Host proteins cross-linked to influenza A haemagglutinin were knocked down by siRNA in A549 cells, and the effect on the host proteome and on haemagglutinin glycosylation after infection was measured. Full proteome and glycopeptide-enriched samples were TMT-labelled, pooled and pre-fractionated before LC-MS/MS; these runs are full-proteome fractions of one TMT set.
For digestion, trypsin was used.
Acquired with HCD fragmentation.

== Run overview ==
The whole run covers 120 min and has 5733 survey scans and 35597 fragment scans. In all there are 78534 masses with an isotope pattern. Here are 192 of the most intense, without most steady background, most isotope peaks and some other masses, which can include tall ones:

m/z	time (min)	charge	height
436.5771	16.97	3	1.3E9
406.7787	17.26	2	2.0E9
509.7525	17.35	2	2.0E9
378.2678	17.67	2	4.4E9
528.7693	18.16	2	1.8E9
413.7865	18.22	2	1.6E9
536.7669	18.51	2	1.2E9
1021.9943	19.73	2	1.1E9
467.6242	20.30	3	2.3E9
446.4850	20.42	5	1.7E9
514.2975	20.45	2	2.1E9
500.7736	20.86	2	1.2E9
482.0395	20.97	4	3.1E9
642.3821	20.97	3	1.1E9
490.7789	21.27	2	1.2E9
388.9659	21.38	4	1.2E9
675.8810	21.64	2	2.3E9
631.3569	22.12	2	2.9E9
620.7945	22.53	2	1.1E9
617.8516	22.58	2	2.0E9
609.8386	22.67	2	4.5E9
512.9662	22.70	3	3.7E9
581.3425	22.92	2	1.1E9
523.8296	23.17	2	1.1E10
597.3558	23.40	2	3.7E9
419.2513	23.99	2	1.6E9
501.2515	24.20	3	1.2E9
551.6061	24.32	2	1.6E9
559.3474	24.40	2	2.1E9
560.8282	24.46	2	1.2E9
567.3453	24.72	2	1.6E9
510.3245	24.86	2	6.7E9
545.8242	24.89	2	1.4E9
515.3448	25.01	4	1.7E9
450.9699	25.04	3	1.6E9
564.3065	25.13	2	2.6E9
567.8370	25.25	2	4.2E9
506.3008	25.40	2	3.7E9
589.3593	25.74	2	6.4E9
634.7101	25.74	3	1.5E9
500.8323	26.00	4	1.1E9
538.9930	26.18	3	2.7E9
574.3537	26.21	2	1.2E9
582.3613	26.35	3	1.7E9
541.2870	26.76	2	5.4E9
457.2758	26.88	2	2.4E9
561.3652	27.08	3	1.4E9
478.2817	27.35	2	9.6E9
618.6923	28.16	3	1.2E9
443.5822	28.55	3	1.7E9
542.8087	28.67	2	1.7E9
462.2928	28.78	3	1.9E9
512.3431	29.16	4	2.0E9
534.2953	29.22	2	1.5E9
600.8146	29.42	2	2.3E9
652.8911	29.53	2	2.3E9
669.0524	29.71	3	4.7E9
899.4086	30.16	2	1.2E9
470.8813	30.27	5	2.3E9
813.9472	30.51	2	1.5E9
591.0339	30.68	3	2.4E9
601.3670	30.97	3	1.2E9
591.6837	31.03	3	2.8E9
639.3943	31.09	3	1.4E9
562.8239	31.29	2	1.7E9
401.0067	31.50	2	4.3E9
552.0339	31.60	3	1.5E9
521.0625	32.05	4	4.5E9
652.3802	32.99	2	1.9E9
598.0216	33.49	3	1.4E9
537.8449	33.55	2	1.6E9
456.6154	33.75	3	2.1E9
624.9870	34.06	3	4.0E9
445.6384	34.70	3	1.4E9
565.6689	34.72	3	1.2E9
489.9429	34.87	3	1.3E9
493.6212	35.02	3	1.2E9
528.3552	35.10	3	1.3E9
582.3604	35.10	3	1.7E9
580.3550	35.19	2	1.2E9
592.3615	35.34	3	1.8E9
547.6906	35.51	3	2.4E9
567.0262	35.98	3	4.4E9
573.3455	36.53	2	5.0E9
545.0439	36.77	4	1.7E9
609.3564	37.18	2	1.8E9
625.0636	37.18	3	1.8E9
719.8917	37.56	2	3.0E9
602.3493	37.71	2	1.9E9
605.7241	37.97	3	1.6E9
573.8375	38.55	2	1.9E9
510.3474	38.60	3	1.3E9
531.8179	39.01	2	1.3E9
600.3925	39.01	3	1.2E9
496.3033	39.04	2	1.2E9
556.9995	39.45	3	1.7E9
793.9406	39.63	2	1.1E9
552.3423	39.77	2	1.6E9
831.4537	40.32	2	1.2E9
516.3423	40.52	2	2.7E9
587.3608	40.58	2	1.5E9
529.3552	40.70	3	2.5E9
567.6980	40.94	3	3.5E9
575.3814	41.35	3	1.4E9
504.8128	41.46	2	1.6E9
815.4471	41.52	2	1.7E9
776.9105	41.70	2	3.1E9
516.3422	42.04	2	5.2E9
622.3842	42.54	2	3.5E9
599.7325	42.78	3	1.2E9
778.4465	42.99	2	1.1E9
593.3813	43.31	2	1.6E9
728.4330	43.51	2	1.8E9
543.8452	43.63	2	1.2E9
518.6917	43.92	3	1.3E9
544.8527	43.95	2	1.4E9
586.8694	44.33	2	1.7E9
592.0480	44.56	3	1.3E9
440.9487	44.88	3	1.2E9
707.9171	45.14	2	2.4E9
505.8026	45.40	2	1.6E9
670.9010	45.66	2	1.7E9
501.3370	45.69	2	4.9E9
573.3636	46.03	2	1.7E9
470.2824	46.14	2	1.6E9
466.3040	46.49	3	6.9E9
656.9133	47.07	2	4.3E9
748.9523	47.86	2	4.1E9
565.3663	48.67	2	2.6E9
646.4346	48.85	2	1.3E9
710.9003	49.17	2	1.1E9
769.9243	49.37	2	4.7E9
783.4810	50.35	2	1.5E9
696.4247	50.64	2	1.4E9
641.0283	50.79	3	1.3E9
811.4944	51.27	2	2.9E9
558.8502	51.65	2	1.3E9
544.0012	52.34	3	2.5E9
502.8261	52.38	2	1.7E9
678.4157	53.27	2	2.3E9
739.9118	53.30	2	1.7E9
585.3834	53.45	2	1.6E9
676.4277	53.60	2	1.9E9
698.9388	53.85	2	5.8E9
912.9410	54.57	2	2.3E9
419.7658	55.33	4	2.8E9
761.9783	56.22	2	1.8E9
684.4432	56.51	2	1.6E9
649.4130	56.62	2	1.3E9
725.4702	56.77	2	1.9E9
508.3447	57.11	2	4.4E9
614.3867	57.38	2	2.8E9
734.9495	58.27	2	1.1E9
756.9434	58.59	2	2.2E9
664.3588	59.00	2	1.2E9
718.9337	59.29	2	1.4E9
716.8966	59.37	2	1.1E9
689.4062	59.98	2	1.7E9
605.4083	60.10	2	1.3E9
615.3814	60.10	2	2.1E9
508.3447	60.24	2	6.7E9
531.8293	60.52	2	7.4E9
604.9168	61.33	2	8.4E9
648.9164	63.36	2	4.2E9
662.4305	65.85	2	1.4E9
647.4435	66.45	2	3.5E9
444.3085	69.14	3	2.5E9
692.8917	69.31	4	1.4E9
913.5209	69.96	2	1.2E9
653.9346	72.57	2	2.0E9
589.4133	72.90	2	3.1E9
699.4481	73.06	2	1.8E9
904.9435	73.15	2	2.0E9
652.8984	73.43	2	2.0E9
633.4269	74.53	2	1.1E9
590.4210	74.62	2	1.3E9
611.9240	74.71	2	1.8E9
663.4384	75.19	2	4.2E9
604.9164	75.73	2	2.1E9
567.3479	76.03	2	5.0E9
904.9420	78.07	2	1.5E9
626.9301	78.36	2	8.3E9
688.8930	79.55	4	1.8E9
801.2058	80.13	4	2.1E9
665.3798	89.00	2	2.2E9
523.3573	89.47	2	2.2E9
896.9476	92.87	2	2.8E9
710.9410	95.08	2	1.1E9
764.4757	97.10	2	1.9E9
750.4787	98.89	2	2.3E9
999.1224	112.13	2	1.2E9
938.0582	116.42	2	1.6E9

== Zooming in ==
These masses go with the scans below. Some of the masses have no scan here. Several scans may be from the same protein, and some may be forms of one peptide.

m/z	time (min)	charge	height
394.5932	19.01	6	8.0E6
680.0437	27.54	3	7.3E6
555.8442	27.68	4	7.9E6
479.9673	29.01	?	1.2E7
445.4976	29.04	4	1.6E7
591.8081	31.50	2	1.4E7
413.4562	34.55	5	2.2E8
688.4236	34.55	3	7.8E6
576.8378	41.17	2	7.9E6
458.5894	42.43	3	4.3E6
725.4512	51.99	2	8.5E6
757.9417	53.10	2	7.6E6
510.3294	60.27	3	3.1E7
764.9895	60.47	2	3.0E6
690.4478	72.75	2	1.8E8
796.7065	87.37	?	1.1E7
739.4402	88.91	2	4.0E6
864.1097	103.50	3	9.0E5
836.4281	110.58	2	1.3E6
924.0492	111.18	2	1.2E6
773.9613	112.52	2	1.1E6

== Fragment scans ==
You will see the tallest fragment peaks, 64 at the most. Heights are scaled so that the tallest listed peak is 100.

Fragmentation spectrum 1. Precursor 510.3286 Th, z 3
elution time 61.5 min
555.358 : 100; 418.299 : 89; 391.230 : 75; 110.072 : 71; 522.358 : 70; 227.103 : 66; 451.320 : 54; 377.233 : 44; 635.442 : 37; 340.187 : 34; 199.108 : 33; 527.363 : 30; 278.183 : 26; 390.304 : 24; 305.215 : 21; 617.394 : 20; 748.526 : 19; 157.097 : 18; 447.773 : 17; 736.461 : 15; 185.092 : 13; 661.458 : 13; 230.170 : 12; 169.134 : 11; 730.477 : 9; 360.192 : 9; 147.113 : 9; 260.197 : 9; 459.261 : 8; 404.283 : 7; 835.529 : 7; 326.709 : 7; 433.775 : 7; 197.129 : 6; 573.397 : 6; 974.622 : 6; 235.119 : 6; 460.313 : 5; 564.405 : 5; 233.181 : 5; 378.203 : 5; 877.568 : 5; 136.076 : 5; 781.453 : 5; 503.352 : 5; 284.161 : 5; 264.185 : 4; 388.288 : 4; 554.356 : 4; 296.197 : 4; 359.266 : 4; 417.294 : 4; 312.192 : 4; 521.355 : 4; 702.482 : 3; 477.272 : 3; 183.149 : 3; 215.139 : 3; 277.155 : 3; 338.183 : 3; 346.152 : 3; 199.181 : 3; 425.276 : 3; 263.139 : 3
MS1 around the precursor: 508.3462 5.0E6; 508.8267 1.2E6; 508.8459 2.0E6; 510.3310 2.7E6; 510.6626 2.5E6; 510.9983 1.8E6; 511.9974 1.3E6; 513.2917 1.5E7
Ion assignments: y1 at 451.320, y2 at 522.358, y3 at 635.442, y4 at 748.526, y5 at 877.568, y6 at 974.622, b1 at 418.299, b2 at 555.358, b2 2+ at 278.183, b3 2+ at 326.709, b4 at 781.453, b4 2+ at 391.230, b5 2+ at 447.773, a1 at 390.304, a2 at 527.363, internal PE-CO at 199.108, internal PE at 227.103, internal HP at 235.119, internal PEL at 340.187, Imm-H at 110.072, cleaved tag at 305.215
Rank 1: (tmtpro)-IHPELLAK(tmtpro)
Estimated confidence: 99%

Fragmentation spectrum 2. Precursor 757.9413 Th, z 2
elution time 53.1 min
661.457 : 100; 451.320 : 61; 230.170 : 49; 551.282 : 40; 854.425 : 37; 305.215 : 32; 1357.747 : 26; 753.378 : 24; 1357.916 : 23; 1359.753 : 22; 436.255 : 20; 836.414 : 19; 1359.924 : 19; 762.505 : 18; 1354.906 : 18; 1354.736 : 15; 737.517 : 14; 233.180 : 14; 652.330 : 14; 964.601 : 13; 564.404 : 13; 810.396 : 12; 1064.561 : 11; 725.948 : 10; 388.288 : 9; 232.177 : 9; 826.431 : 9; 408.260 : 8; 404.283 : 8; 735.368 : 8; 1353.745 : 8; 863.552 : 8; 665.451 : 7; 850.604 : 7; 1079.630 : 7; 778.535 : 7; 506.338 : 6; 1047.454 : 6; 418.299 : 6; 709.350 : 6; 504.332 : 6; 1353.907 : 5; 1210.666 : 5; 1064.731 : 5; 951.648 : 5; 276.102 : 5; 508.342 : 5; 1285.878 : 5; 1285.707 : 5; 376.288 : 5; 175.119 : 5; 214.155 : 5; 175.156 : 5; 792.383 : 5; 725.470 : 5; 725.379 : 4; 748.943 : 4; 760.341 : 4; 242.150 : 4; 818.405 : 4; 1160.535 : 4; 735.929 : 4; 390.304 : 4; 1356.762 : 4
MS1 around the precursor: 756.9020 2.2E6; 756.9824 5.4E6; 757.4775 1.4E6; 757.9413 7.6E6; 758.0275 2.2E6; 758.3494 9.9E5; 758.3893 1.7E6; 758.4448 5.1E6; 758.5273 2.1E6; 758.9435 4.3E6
Ion assignments: y1 at 451.320, y2 at 564.404, y3 at 661.457, y4 at 762.505, y5 at 863.552, y6 at 964.601, y7 at 1079.630, b1 at 436.255, b2 at 551.282, b3 at 652.330, b4 at 753.378, b5 at 854.425, b7 at 1064.561, b4-H2O at 735.368, b5-H2O at 836.414, a1 at 408.260, a4 at 725.379, a5 at 826.431, p-H2O 2+ at 748.943, cleaved tag at 305.215
Rank 1: (tmtpro)-MDTTTPLK(tmtpro)
Estimated confidence: 99%

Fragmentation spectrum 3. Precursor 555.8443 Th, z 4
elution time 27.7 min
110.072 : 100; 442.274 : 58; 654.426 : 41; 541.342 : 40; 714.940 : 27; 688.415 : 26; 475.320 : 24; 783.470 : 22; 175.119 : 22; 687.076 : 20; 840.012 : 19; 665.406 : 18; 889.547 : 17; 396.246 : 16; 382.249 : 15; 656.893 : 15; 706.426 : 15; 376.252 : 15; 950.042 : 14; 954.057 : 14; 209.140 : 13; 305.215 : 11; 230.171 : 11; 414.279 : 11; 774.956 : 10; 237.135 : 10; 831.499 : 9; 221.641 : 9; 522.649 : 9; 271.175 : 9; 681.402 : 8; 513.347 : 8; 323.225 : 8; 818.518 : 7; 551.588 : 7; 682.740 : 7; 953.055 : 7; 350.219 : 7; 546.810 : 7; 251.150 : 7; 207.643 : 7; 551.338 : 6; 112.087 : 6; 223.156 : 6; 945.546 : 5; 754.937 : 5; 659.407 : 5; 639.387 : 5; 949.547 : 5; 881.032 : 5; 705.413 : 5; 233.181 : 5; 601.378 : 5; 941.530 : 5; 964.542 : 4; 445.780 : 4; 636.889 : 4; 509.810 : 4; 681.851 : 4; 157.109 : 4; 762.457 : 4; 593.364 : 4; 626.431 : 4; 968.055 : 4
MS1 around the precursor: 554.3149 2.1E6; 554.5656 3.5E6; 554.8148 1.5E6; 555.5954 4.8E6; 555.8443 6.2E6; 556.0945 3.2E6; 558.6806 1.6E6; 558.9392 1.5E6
Ion assignments: y1 at 175.119, y4 at 818.518, y7 2+ at 601.378, y8 2+ at 665.406, y9 2+ at 714.940, y10 2+ at 783.470, y10 3+ at 522.649, y11 2+ at 840.012, y12 2+ at 889.547, y12 3+ at 593.364, b1 at 442.274, b1 2+ at 221.641, b2 at 541.342, b2 2+ at 271.175, b3 at 654.426, b4 2+ at 396.246, b5 2+ at 445.780, b6 2+ at 509.810, y1-H2O at 157.109, y8-NH3 2+ at 656.893, y9-NH3 2+ at 706.426, y10-NH3 2+ at 774.956, y11-NH3 2+ at 831.499, y12-NH3 2+ at 881.032, a1 at 414.279, a2 at 513.347, a3 at 626.431, p-NH3 4+ at 551.338, internal HV-CO at 209.140, internal LH-CO at 223.156, internal HV at 237.135, internal LH at 251.150, internal VLH at 350.219, Imm-H at 110.072, Imm-R-NH3 at 112.087, cleaved tag at 305.215, p-NH3 4+ isotope at 551.588
Rank 1: (tmtpro)-HVLHVQLNRPNK(tmtpro)R at M+1
Estimated confidence: 99%

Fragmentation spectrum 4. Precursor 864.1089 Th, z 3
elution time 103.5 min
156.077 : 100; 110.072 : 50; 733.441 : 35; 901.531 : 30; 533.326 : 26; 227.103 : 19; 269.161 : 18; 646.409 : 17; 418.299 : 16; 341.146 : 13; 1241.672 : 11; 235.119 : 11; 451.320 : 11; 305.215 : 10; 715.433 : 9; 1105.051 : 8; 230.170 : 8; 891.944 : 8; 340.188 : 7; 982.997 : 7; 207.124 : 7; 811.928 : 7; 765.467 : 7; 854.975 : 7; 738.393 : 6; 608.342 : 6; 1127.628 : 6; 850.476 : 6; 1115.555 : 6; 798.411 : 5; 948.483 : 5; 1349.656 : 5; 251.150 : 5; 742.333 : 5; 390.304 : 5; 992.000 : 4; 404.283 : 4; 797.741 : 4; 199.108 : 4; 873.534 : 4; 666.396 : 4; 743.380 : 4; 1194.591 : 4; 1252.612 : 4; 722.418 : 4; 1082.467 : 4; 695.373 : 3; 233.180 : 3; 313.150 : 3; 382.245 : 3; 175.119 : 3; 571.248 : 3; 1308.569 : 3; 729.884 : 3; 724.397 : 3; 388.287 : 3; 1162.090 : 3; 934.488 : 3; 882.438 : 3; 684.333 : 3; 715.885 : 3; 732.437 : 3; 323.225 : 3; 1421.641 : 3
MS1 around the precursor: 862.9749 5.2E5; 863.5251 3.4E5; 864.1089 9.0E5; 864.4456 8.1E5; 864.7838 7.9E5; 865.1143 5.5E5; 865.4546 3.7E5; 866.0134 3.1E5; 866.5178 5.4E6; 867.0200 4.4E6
Ion assignments: y1 at 156.077, y2 at 269.161, y3 at 382.245, y5 at 608.342, y6 at 695.373, y9 at 1115.555, y10 at 1252.612, y11 at 1349.656, b1 at 418.299, b2 at 533.326, b3 at 646.409, b4 at 733.441, b6 at 901.531, b8 at 1127.628, b9 at 1241.672, b11 2+ at 738.393, b12 2+ at 811.928, b13 2+ at 891.944, b14 2+ at 948.483, b15 2+ at 992.000, b17 2+ at 1105.051, y2-H2O at 251.150, b4-H2O at 715.433, b11-NH3 2+ at 729.884, b15-H2O 2+ at 982.997, a1 at 390.304, a6 at 873.534, internal PE-CO at 199.108, internal PH-CO at 207.124, internal PE at 227.103, internal PH at 235.119, internal PEL at 340.188, internal PEN at 341.146, internal PHFC(cam)LS at 742.333, Imm-H at 110.072, cleaved tag at 305.215
Rank 1: (tmtpro)-IDISPAPENPHFC(cam)LSPELLH
Estimated confidence: 90%

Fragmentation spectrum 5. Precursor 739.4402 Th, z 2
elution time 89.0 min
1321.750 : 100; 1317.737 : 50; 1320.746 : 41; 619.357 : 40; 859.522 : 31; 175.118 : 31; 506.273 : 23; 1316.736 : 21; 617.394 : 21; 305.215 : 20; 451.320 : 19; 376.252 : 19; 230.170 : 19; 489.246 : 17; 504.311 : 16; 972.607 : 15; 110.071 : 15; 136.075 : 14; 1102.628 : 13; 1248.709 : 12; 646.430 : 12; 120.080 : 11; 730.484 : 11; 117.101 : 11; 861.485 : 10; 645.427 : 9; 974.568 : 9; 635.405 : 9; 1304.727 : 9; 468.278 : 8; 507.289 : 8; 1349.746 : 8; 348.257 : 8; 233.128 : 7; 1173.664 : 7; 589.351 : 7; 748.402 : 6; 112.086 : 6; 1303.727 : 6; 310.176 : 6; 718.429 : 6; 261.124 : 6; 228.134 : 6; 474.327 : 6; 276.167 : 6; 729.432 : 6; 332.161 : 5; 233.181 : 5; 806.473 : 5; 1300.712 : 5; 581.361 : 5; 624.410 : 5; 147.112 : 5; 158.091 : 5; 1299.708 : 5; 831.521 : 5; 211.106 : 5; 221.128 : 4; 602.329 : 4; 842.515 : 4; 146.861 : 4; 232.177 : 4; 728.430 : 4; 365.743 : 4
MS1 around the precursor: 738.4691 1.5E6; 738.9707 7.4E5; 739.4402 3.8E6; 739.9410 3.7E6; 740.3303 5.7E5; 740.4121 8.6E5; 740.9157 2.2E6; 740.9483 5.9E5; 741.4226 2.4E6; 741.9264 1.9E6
Ion assignments: y1 at 175.118, y4 at 506.273, y5 at 619.357, y6 at 748.402, y7 at 861.485, y8 at 974.568, y9 at 1102.628, b1 at 376.252, b2 at 504.311, b3 at 617.394, b4 at 730.484, b5 at 859.522, b6 at 972.607, y1-NH3 at 158.091, y4-NH3 at 489.246, y5-NH3 at 602.329, a1 at 348.257, a5 at 831.521, internal PYA at 332.161, Imm-R-NH3 at 112.086, Imm-Y at 136.075, cleaved tag at 305.215
Rank 1: (tmtpro)-AQLLELPYAR
Estimated confidence: 99%

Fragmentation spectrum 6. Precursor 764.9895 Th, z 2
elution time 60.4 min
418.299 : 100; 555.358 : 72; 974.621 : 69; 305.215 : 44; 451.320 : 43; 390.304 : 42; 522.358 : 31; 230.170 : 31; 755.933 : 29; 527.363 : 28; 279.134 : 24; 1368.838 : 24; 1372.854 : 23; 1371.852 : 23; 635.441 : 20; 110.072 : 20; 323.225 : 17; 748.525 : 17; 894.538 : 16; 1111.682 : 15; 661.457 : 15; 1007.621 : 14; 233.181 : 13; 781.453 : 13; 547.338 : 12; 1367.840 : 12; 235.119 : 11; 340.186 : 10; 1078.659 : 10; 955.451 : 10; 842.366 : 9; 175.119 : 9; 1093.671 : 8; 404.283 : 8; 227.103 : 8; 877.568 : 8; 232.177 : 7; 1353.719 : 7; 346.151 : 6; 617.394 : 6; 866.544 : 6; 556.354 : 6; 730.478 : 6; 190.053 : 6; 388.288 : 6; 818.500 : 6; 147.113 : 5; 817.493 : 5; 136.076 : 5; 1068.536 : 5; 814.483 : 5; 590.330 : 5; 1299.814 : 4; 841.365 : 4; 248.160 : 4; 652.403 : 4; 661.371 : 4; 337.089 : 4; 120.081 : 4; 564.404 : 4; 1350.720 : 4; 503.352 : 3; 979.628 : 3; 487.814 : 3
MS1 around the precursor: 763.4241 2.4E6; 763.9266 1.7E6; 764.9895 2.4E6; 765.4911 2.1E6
The same neutral mass as scan 1, in a different charge state. The peaks in common include scan 1's b2, b4, y1, y2, y3, y4, y5 and y6.
Ion assignments: y1 at 451.320, y2 at 522.358, y3 at 635.441, y4 at 748.525, y5 at 877.568, y6 at 974.621, y6 2+ at 487.814, y7 at 1111.682, b1 at 418.299, b2 at 555.358, b4 at 781.453, b5 at 894.538, b6 at 1007.621, b7 at 1078.659, y7-H2O at 1093.671, y7-H2O 2+ at 547.338, a1 at 390.304, a2 at 527.363, a5 at 866.544, a6 at 979.628, internal PE at 227.103, internal HP at 235.119, internal PEL at 340.186, Imm-H at 110.072, cleaved tag at 305.215
Rank 1: (tmtpro)-IHPELLAK(tmtpro)
Estimated confidence: 99%

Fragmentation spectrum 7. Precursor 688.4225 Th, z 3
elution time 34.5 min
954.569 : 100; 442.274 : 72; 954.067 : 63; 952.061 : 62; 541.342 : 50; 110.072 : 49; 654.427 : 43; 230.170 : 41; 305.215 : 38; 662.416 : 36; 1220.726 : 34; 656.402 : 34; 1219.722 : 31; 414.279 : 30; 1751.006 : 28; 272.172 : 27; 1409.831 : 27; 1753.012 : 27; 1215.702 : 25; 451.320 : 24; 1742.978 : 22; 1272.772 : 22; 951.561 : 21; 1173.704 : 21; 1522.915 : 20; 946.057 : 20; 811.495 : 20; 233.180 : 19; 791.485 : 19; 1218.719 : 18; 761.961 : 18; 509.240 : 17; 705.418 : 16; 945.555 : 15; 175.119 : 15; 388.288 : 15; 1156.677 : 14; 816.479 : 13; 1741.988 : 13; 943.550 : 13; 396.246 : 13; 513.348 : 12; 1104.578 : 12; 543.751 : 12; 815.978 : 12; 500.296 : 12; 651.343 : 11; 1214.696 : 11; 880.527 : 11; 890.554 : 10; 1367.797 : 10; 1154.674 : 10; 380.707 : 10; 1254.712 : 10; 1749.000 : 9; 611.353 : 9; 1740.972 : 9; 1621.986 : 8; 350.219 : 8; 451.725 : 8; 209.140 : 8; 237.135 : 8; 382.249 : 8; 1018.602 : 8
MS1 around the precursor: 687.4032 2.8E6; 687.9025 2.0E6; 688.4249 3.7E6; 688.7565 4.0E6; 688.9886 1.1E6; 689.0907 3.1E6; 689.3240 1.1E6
Ion assignments: y1 at 451.320, y3 at 662.416, y7 at 1173.704, y8 at 1272.772, y9 at 1409.831, y9 2+ at 705.418, y10 at 1522.915, y10 2+ at 761.961, y11 at 1621.986, y11 2+ at 811.495, b1 at 442.274, b2 at 541.342, b3 at 654.427, b4 at 791.485, b4 2+ at 396.246, b5 at 890.554, y7-NH3 at 1156.677, a1 at 414.279, a2 at 513.348, internal VLH at 350.219, Imm-H at 110.072, cleaved tag at 305.215
Rank 1: (tmtpro)-HVLHVQLNRPNK(tmtpro)
Estimated confidence: 99%

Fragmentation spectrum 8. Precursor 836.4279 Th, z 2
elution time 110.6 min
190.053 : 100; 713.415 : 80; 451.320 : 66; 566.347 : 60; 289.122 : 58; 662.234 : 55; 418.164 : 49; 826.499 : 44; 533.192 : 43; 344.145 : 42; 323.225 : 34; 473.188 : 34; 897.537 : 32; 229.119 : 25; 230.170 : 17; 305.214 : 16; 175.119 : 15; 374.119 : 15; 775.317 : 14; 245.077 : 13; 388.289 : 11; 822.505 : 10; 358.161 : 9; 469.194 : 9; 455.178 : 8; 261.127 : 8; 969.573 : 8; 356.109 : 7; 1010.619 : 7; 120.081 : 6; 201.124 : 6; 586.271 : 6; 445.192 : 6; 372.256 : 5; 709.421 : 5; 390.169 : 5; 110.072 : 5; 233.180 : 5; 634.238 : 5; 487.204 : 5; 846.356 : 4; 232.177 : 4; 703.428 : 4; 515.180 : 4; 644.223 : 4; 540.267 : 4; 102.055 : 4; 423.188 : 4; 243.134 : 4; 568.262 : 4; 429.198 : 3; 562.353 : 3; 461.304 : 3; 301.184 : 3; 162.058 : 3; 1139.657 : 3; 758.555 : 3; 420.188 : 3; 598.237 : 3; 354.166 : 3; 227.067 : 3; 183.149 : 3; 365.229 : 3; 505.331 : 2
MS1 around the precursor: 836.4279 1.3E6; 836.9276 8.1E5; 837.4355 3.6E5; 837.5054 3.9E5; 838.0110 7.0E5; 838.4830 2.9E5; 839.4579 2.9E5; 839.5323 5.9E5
Ion assignments: y1 at 451.320, y2 at 566.347, y3 at 713.415, y4 at 826.499, y5 at 897.537, y6 at 1010.619, y7 at 1139.657, b1 at 190.053, b2 at 289.122, b3 at 418.164, b4 at 533.192, b5 at 662.234, b6 at 775.317, b7 at 846.356, b3-CH4SO at 354.166, b4-CH4SO at 469.194, b4-H2O at 515.180, b5-CH4SO at 598.237, b5-H2O at 644.223, a1 at 162.058, a2 at 261.127, a3 at 390.169, a5 at 634.238, internal VE-CO at 201.124, internal ED-H2O at 227.067, internal VE at 229.119, internal EL at 243.134, internal ED at 245.077, internal VED at 344.145, internal EDE-H2O at 356.109, internal DEL at 358.161, internal EDE at 374.119, internal DELA at 429.198, internal VEDE at 473.188, internal EDEL at 487.204, Imm-E at 102.055, Imm-F at 120.081, cleaved tag at 305.214
Rank 1: (ac)-M(ox)VEDELALFDK(tmtpro)
Estimated confidence: 99%

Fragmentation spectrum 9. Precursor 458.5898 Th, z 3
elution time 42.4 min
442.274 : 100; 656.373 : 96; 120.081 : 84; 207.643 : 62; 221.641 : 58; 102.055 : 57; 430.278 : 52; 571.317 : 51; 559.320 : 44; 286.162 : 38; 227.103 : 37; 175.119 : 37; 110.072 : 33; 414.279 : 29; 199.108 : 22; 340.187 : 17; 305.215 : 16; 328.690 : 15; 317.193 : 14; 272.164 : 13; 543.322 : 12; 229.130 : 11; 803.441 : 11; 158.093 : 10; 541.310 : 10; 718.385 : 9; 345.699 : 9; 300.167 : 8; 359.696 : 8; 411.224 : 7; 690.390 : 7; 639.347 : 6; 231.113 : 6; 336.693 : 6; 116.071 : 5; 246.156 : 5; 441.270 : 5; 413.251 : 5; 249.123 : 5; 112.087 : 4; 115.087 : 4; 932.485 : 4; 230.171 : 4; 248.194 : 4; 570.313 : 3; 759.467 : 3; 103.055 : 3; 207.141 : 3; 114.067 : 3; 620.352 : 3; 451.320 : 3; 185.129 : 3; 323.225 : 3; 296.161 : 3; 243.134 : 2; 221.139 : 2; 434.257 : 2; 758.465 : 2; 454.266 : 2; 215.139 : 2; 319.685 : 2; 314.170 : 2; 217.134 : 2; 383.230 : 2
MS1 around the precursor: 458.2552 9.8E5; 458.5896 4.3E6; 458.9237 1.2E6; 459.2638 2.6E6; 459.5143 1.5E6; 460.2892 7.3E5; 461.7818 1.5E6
Ion assignments: y1 at 175.119, y2 at 246.156, y3 at 317.193, y4 at 430.278, y5 at 559.320, y6 at 656.373, y6 2+ at 328.690, y7 at 803.441, y8 at 932.485, b1 at 442.274, b1 2+ at 221.641, b2 at 571.317, b2 2+ at 286.162, b3 at 718.385, b3 2+ at 359.696, y1-NH3 at 158.093, y2-NH3 at 229.130, y3-NH3 at 300.167, y4-NH3 at 413.251, y5-H2O at 541.310, y6-NH3 at 639.347, y6-H2O 2+ at 319.685, a1 at 414.279, a2 at 543.322, a3 at 690.390, internal LA at 185.129, internal PE-CO at 199.108, internal EL-CO at 215.139, internal PE at 227.103, internal EL at 243.134, internal ELA-H2O at 296.161, internal ELA at 314.170, internal PEL at 340.187, internal PELA at 411.224, Imm-E at 102.055, Imm-H at 110.072, Imm-R-NH3 at 112.087, Imm-F at 120.081, cleaved tag at 305.215
Rank 1: (tmtpro)-HEFPELAAR
Estimated confidence: 99%

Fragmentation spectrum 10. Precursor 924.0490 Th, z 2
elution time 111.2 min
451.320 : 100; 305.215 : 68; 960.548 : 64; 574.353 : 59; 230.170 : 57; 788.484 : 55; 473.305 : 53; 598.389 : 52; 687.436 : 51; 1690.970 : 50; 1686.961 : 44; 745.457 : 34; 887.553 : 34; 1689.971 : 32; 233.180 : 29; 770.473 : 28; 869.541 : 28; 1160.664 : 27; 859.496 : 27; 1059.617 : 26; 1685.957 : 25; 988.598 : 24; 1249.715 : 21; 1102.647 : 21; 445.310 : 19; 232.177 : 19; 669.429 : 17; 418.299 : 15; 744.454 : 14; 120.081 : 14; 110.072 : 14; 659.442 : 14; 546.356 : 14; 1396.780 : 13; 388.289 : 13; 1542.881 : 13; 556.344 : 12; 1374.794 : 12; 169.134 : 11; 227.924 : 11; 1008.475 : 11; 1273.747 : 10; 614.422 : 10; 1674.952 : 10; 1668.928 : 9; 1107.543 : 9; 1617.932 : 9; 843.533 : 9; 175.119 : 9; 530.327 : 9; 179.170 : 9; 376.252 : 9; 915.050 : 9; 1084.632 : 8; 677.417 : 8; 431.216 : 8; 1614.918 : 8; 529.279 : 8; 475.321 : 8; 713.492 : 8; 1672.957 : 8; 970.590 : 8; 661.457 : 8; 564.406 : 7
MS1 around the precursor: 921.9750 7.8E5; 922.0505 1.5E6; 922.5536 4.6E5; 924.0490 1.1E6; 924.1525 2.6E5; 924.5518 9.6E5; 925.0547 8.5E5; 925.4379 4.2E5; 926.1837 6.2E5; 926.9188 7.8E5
Ion assignments: y1 at 451.320, y2 at 598.389, y3 at 745.457, y4 at 859.496, y5 at 960.548, y6 at 1059.617, y7 at 1160.664, y8 at 1273.747, y9 at 1374.794, b2 at 473.305, b3 at 574.353, b4 at 687.436, b5 at 788.484, b6 at 887.553, b7 at 988.598, b8 at 1102.647, b9 at 1249.715, b10 at 1396.780, b3-H2O at 556.344, b4-H2O at 669.429, b5-H2O at 770.473, b6-H2O at 869.541, b7-H2O at 970.590, b8-H2O at 1084.632, a2 at 445.310, a3 at 546.356, a4 at 659.442, p-H2O 2+ at 915.050, Imm-F at 120.081, cleaved tag at 305.215
Rank 1: (tmtpro)-PATLTVTNFFK(tmtpro)
Estimated confidence: 99%

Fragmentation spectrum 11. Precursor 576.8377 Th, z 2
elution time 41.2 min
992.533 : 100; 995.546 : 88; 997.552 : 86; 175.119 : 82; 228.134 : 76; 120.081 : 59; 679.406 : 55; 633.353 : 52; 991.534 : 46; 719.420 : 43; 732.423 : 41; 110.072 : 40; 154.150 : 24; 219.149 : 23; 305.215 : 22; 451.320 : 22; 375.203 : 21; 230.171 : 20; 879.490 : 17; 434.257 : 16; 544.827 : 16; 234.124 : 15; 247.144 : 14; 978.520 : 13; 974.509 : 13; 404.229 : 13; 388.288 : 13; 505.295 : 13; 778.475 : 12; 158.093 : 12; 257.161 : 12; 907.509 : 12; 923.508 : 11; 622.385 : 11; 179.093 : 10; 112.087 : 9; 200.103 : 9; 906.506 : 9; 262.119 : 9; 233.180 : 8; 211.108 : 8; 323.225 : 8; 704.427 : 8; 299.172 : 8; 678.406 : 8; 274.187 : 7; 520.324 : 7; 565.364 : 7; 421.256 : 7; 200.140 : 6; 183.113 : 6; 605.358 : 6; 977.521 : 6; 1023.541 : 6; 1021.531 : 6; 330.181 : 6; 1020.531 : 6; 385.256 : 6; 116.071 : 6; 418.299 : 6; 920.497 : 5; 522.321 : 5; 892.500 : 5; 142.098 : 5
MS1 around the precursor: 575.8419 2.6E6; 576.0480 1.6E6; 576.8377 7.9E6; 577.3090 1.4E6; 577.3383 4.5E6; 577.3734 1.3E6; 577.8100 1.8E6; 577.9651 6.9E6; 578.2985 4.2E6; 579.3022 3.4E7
Ion assignments: y1 at 175.119, y2 at 274.187, y3 at 421.256, y4 at 520.324, y6 at 719.420, b1 at 434.257, b2 at 505.295, b3 at 633.353, b4 at 732.423, b5 at 879.490, y1-NH3 at 158.093, y2-NH3 at 257.161, y3-NH3 at 404.229, a3 at 605.358, a4 at 704.427, internal AQV at 299.172, internal QVF at 375.203, Imm-R-NH3 at 112.087, Imm-F at 120.081, cleaved tag at 305.215
Rank 1: (tmtpro)-EAQVFVR
Estimated confidence: 99%

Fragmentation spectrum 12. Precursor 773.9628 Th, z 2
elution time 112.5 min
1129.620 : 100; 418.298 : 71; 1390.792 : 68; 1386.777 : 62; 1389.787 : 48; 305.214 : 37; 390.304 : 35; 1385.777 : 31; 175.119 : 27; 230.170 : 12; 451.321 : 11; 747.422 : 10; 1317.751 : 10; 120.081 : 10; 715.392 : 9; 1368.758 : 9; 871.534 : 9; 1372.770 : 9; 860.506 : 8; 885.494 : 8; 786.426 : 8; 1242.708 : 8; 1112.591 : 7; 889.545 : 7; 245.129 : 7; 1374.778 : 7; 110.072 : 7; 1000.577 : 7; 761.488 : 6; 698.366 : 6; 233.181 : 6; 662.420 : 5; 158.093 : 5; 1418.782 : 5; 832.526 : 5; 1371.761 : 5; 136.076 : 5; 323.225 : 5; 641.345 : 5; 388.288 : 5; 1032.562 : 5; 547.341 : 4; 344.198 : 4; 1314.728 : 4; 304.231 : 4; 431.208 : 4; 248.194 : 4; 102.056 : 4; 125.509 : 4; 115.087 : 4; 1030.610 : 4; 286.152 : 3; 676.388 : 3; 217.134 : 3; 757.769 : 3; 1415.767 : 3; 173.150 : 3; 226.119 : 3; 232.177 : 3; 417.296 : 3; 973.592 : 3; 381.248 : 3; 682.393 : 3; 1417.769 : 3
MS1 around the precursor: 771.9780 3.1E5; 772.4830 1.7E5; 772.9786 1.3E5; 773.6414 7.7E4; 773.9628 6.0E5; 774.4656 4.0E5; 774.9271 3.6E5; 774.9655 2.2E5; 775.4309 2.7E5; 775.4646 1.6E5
Ion assignments: y1 at 175.119, y9 at 871.534, y10 at 1000.577, y11 at 1129.620, b1 at 418.298, b2 at 547.341, b3 at 676.388, b4 at 747.422, b5 at 860.506, b6 at 973.592, b7 at 1030.610, y1-NH3 at 158.093, y3-NH3 at 286.152, y11-NH3 at 1112.591, a1 at 390.304, Imm-E at 102.056, cleaved tag at 305.214
Rank 1: (tmtpro)-LEEAILGTIGAR
Estimated confidence: 99%

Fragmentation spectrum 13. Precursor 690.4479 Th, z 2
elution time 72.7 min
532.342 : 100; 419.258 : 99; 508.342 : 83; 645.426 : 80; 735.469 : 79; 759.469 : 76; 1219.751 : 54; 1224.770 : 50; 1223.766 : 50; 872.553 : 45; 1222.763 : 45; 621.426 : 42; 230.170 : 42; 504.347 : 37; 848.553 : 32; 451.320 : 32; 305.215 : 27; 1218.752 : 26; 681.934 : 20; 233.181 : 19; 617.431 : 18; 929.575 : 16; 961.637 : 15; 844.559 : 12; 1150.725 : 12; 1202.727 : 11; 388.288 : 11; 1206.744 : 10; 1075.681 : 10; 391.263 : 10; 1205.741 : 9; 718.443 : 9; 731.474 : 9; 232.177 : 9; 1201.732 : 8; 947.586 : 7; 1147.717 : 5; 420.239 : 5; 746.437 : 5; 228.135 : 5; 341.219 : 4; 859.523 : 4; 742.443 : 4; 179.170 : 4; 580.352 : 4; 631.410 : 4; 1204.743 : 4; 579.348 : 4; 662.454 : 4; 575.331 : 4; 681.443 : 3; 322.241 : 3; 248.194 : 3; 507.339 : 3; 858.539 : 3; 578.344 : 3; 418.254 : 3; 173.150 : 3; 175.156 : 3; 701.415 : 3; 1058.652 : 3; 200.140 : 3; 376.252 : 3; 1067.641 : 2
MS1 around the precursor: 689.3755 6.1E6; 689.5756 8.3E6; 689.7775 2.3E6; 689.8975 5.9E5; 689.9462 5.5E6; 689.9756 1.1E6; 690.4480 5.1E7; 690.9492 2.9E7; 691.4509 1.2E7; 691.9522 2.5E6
Ion assignments: y1 at 451.320, y2 at 508.342, y3 at 621.426, y4 at 735.469, y5 at 848.553, y6 at 961.637, b1 at 419.258, b2 at 532.342, b3 at 645.426, b4 at 759.469, b5 at 872.553, b6 at 929.575, y4-NH3 at 718.443, b4-NH3 at 742.443, a1 at 391.263, a2 at 504.347, a3 at 617.431, a4 at 731.474, a5 at 844.559, p-H2O 2+ at 681.443, p-NH3 2+ at 681.934, internal IN-CO at 200.140, internal IN at 228.135, internal LIN at 341.219, cleaved tag at 305.215
Rank 1: (tmtpro)-NLINLGK(tmtpro)
Estimated confidence: 99%

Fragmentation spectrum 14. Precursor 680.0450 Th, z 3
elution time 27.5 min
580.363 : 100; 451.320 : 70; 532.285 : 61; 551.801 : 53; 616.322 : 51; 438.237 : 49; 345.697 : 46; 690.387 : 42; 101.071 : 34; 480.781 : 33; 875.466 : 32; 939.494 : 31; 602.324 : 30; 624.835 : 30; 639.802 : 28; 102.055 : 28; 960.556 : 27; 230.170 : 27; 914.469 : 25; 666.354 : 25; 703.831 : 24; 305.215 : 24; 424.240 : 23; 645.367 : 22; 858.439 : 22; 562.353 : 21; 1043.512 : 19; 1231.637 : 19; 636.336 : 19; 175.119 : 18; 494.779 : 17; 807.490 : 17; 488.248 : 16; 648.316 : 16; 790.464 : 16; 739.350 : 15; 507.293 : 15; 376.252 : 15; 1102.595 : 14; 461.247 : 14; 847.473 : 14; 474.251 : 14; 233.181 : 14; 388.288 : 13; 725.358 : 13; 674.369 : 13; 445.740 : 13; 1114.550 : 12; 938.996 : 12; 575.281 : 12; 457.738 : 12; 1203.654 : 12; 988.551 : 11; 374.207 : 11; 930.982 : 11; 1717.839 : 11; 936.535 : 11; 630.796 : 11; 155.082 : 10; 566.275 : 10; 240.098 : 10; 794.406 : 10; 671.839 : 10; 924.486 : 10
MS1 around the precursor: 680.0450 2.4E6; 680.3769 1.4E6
Ion assignments: y1 at 451.320, y2 at 580.363, y4 at 807.490, y5 at 936.535, b4 at 690.387, b4 2+ at 345.697, b5 2+ at 374.207, b6 at 875.466, b6 2+ at 438.237, b7 at 988.551, b7 2+ at 494.779, b8 at 1102.595, b8 2+ at 551.801, b9 at 1231.637, b9 2+ at 616.322, b12 2+ at 794.406, y2-H2O at 562.353, y4-NH3 at 790.464, b6-NH3 at 858.439, b10-NH3 2+ at 671.839, a6 at 847.473, a7 at 960.556, p-NH3 3+ at 674.369, Imm-Q at 101.071, Imm-E at 102.055, cleaved tag at 305.215
Rank 1: (tmtpro)-RGGDGQINEQVEK(tmtpro)
Estimated confidence: 99%

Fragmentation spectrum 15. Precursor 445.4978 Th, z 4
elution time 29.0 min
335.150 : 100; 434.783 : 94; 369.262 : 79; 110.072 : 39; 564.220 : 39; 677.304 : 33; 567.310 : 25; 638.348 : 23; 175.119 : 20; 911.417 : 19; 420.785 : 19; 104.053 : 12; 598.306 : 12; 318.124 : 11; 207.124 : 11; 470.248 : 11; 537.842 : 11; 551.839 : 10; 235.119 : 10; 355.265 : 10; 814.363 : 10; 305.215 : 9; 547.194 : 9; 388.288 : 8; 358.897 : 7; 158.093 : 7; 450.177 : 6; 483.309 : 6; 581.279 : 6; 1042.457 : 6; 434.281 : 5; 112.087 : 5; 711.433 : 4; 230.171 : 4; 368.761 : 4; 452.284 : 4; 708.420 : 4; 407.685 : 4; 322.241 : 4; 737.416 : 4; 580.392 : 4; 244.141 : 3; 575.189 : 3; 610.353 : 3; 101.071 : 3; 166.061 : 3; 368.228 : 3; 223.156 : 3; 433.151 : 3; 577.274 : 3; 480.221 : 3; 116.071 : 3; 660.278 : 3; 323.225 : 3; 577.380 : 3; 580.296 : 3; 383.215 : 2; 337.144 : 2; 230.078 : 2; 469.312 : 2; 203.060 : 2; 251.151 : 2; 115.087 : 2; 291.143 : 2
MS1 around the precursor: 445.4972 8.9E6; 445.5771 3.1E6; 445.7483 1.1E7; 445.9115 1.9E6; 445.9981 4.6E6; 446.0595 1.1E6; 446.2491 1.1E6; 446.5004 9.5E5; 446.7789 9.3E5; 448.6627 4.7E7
Ion assignments: y1 at 175.119, y2 at 335.150, y3 at 450.177, y4 at 564.220, y5 at 677.304, y6 at 814.363, y6 2+ at 407.685, y7 at 911.417, y8 at 1042.457, b1 2+ at 369.262, b2 2+ at 434.783, b3 2+ at 483.309, b4 2+ at 551.839, b4 3+ at 368.228, y1-NH3 at 158.093, y2-NH3 at 318.124, y3-NH3 at 433.151, y4-NH3 at 547.194, y5-NH3 at 660.278, internal PH-CO at 207.124, internal HI-CO at 223.156, internal ND at 230.078, internal PH at 235.119, internal HI at 251.151, internal HIND at 480.221, internal PHIND at 577.274, Imm-M at 104.053, Imm-H at 110.072, Imm-R-NH3 at 112.087, cleaved tag at 305.215
Rank 1: (tmtpro)-K(tmtpro)MPHINDC(cam)R
Estimated confidence: 99%

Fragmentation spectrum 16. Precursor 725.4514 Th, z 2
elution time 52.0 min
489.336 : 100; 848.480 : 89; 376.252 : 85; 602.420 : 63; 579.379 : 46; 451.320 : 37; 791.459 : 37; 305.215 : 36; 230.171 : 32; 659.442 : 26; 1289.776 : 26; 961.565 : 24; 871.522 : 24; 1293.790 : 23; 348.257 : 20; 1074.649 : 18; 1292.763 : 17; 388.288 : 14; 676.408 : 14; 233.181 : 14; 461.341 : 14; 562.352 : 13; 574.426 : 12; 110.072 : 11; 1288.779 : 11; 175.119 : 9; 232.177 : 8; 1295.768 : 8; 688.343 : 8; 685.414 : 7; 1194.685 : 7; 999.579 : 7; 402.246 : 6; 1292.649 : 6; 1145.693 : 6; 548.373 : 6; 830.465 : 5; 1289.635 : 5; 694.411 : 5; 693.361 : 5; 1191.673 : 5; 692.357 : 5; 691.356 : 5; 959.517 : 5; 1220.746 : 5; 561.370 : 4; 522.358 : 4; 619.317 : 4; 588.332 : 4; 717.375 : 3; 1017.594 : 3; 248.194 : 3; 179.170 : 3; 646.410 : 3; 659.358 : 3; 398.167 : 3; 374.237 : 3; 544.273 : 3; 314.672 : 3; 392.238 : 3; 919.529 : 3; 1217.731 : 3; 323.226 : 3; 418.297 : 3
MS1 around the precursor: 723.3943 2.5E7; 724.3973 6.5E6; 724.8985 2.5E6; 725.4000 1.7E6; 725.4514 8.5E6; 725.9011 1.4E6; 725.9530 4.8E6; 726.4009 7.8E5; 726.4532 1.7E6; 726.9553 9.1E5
Ion assignments: y1 at 451.320, y2 at 579.379, y3 at 694.411, y4 at 791.459, y5 at 848.480, y6 at 961.565, y7 at 1074.649, b1 at 376.252, b2 at 489.336, b3 at 602.420, b4 at 659.442, b6 at 871.522, b7 at 999.579, y2-H2O at 561.370, y2-NH3 at 562.352, y5-H2O at 830.465, a1 at 348.257, a2 at 461.341, a3 at 574.426, internal GPDQ at 398.167, cleaved tag at 305.215
Rank 1: (tmtpro)-ALIGPDQK(tmtpro)
Estimated confidence: 99%

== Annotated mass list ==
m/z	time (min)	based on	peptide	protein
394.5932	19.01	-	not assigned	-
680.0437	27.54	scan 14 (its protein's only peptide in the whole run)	(tmtpro)-RGGDGQINEQVEK(tmtpro)	PEX14 (rests on one peptide)
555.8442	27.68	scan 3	(tmtpro)-HVLHVQLNRPNK(tmtpro)R at M+1	ECH1
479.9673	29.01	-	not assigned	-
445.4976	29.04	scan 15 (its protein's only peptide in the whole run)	(tmtpro)-K(tmtpro)MPHINDC(cam)R	LAS1L (rests on one peptide)
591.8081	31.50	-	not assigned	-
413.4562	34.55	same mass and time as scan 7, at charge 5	(tmtpro)-HVLHVQLNRPNK(tmtpro)	ECH1
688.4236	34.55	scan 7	(tmtpro)-HVLHVQLNRPNK(tmtpro)	ECH1
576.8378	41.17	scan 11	(tmtpro)-EAQVFVR	UNC13D
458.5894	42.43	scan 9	(tmtpro)-HEFPELAAR	UNC13D
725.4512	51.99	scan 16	(tmtpro)-ALIGPDQK(tmtpro)	DOCK6
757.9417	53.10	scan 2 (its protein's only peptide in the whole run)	(tmtpro)-MDTTTPLK(tmtpro)	NELFA (rests on one peptide)
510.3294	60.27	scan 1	(tmtpro)-IHPELLAK(tmtpro)	MACROH2A1 (or a close relative)
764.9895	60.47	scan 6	(tmtpro)-IHPELLAK(tmtpro)	MACROH2A1 (or a close relative)
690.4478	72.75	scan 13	(tmtpro)-NLINLGK(tmtpro)	BAIAP2L1
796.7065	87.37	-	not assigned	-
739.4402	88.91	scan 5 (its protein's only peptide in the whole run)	(tmtpro)-AQLLELPYAR	SERPINB9 (rests on one peptide)
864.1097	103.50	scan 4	(tmtpro)-IDISPAPENPHFC(cam)LSPELLH	DOCK6
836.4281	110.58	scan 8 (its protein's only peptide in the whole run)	(ac)-M(ox)VEDELALFDK(tmtpro)	SPC25 (rests on one peptide)
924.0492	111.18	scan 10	(tmtpro)-PATLTVTNFFK(tmtpro)	DOCK6 (or a close relative)
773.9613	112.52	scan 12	(tmtpro)-LEEAILGTIGAR	DOCK6

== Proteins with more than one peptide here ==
- Scans 3 and 7: 2 peptides of Delta(3,5)-Delta(2,4)-dienoyl-CoA isomerase, mitochondrial (ECH1, Q13011). These scans cover residues 66-78 of its 328 residues.
- Scans 4, 10, 12 and 16: 4 peptides of Dedicator of cytokinesis protein 6 (DOCK6, Q96HP0). These scans cover residues 451-461, 498-517, 1321-1332 and 1990-1997 of its 2047 residues. 1 of the peptides could also come from a close relative.
- Scans 9 and 11: 2 peptides of Protein unc-13 homolog D (UNC13D, Q70J99). These scans cover residues 958-966 and 1066-1072 of its 1090 residues.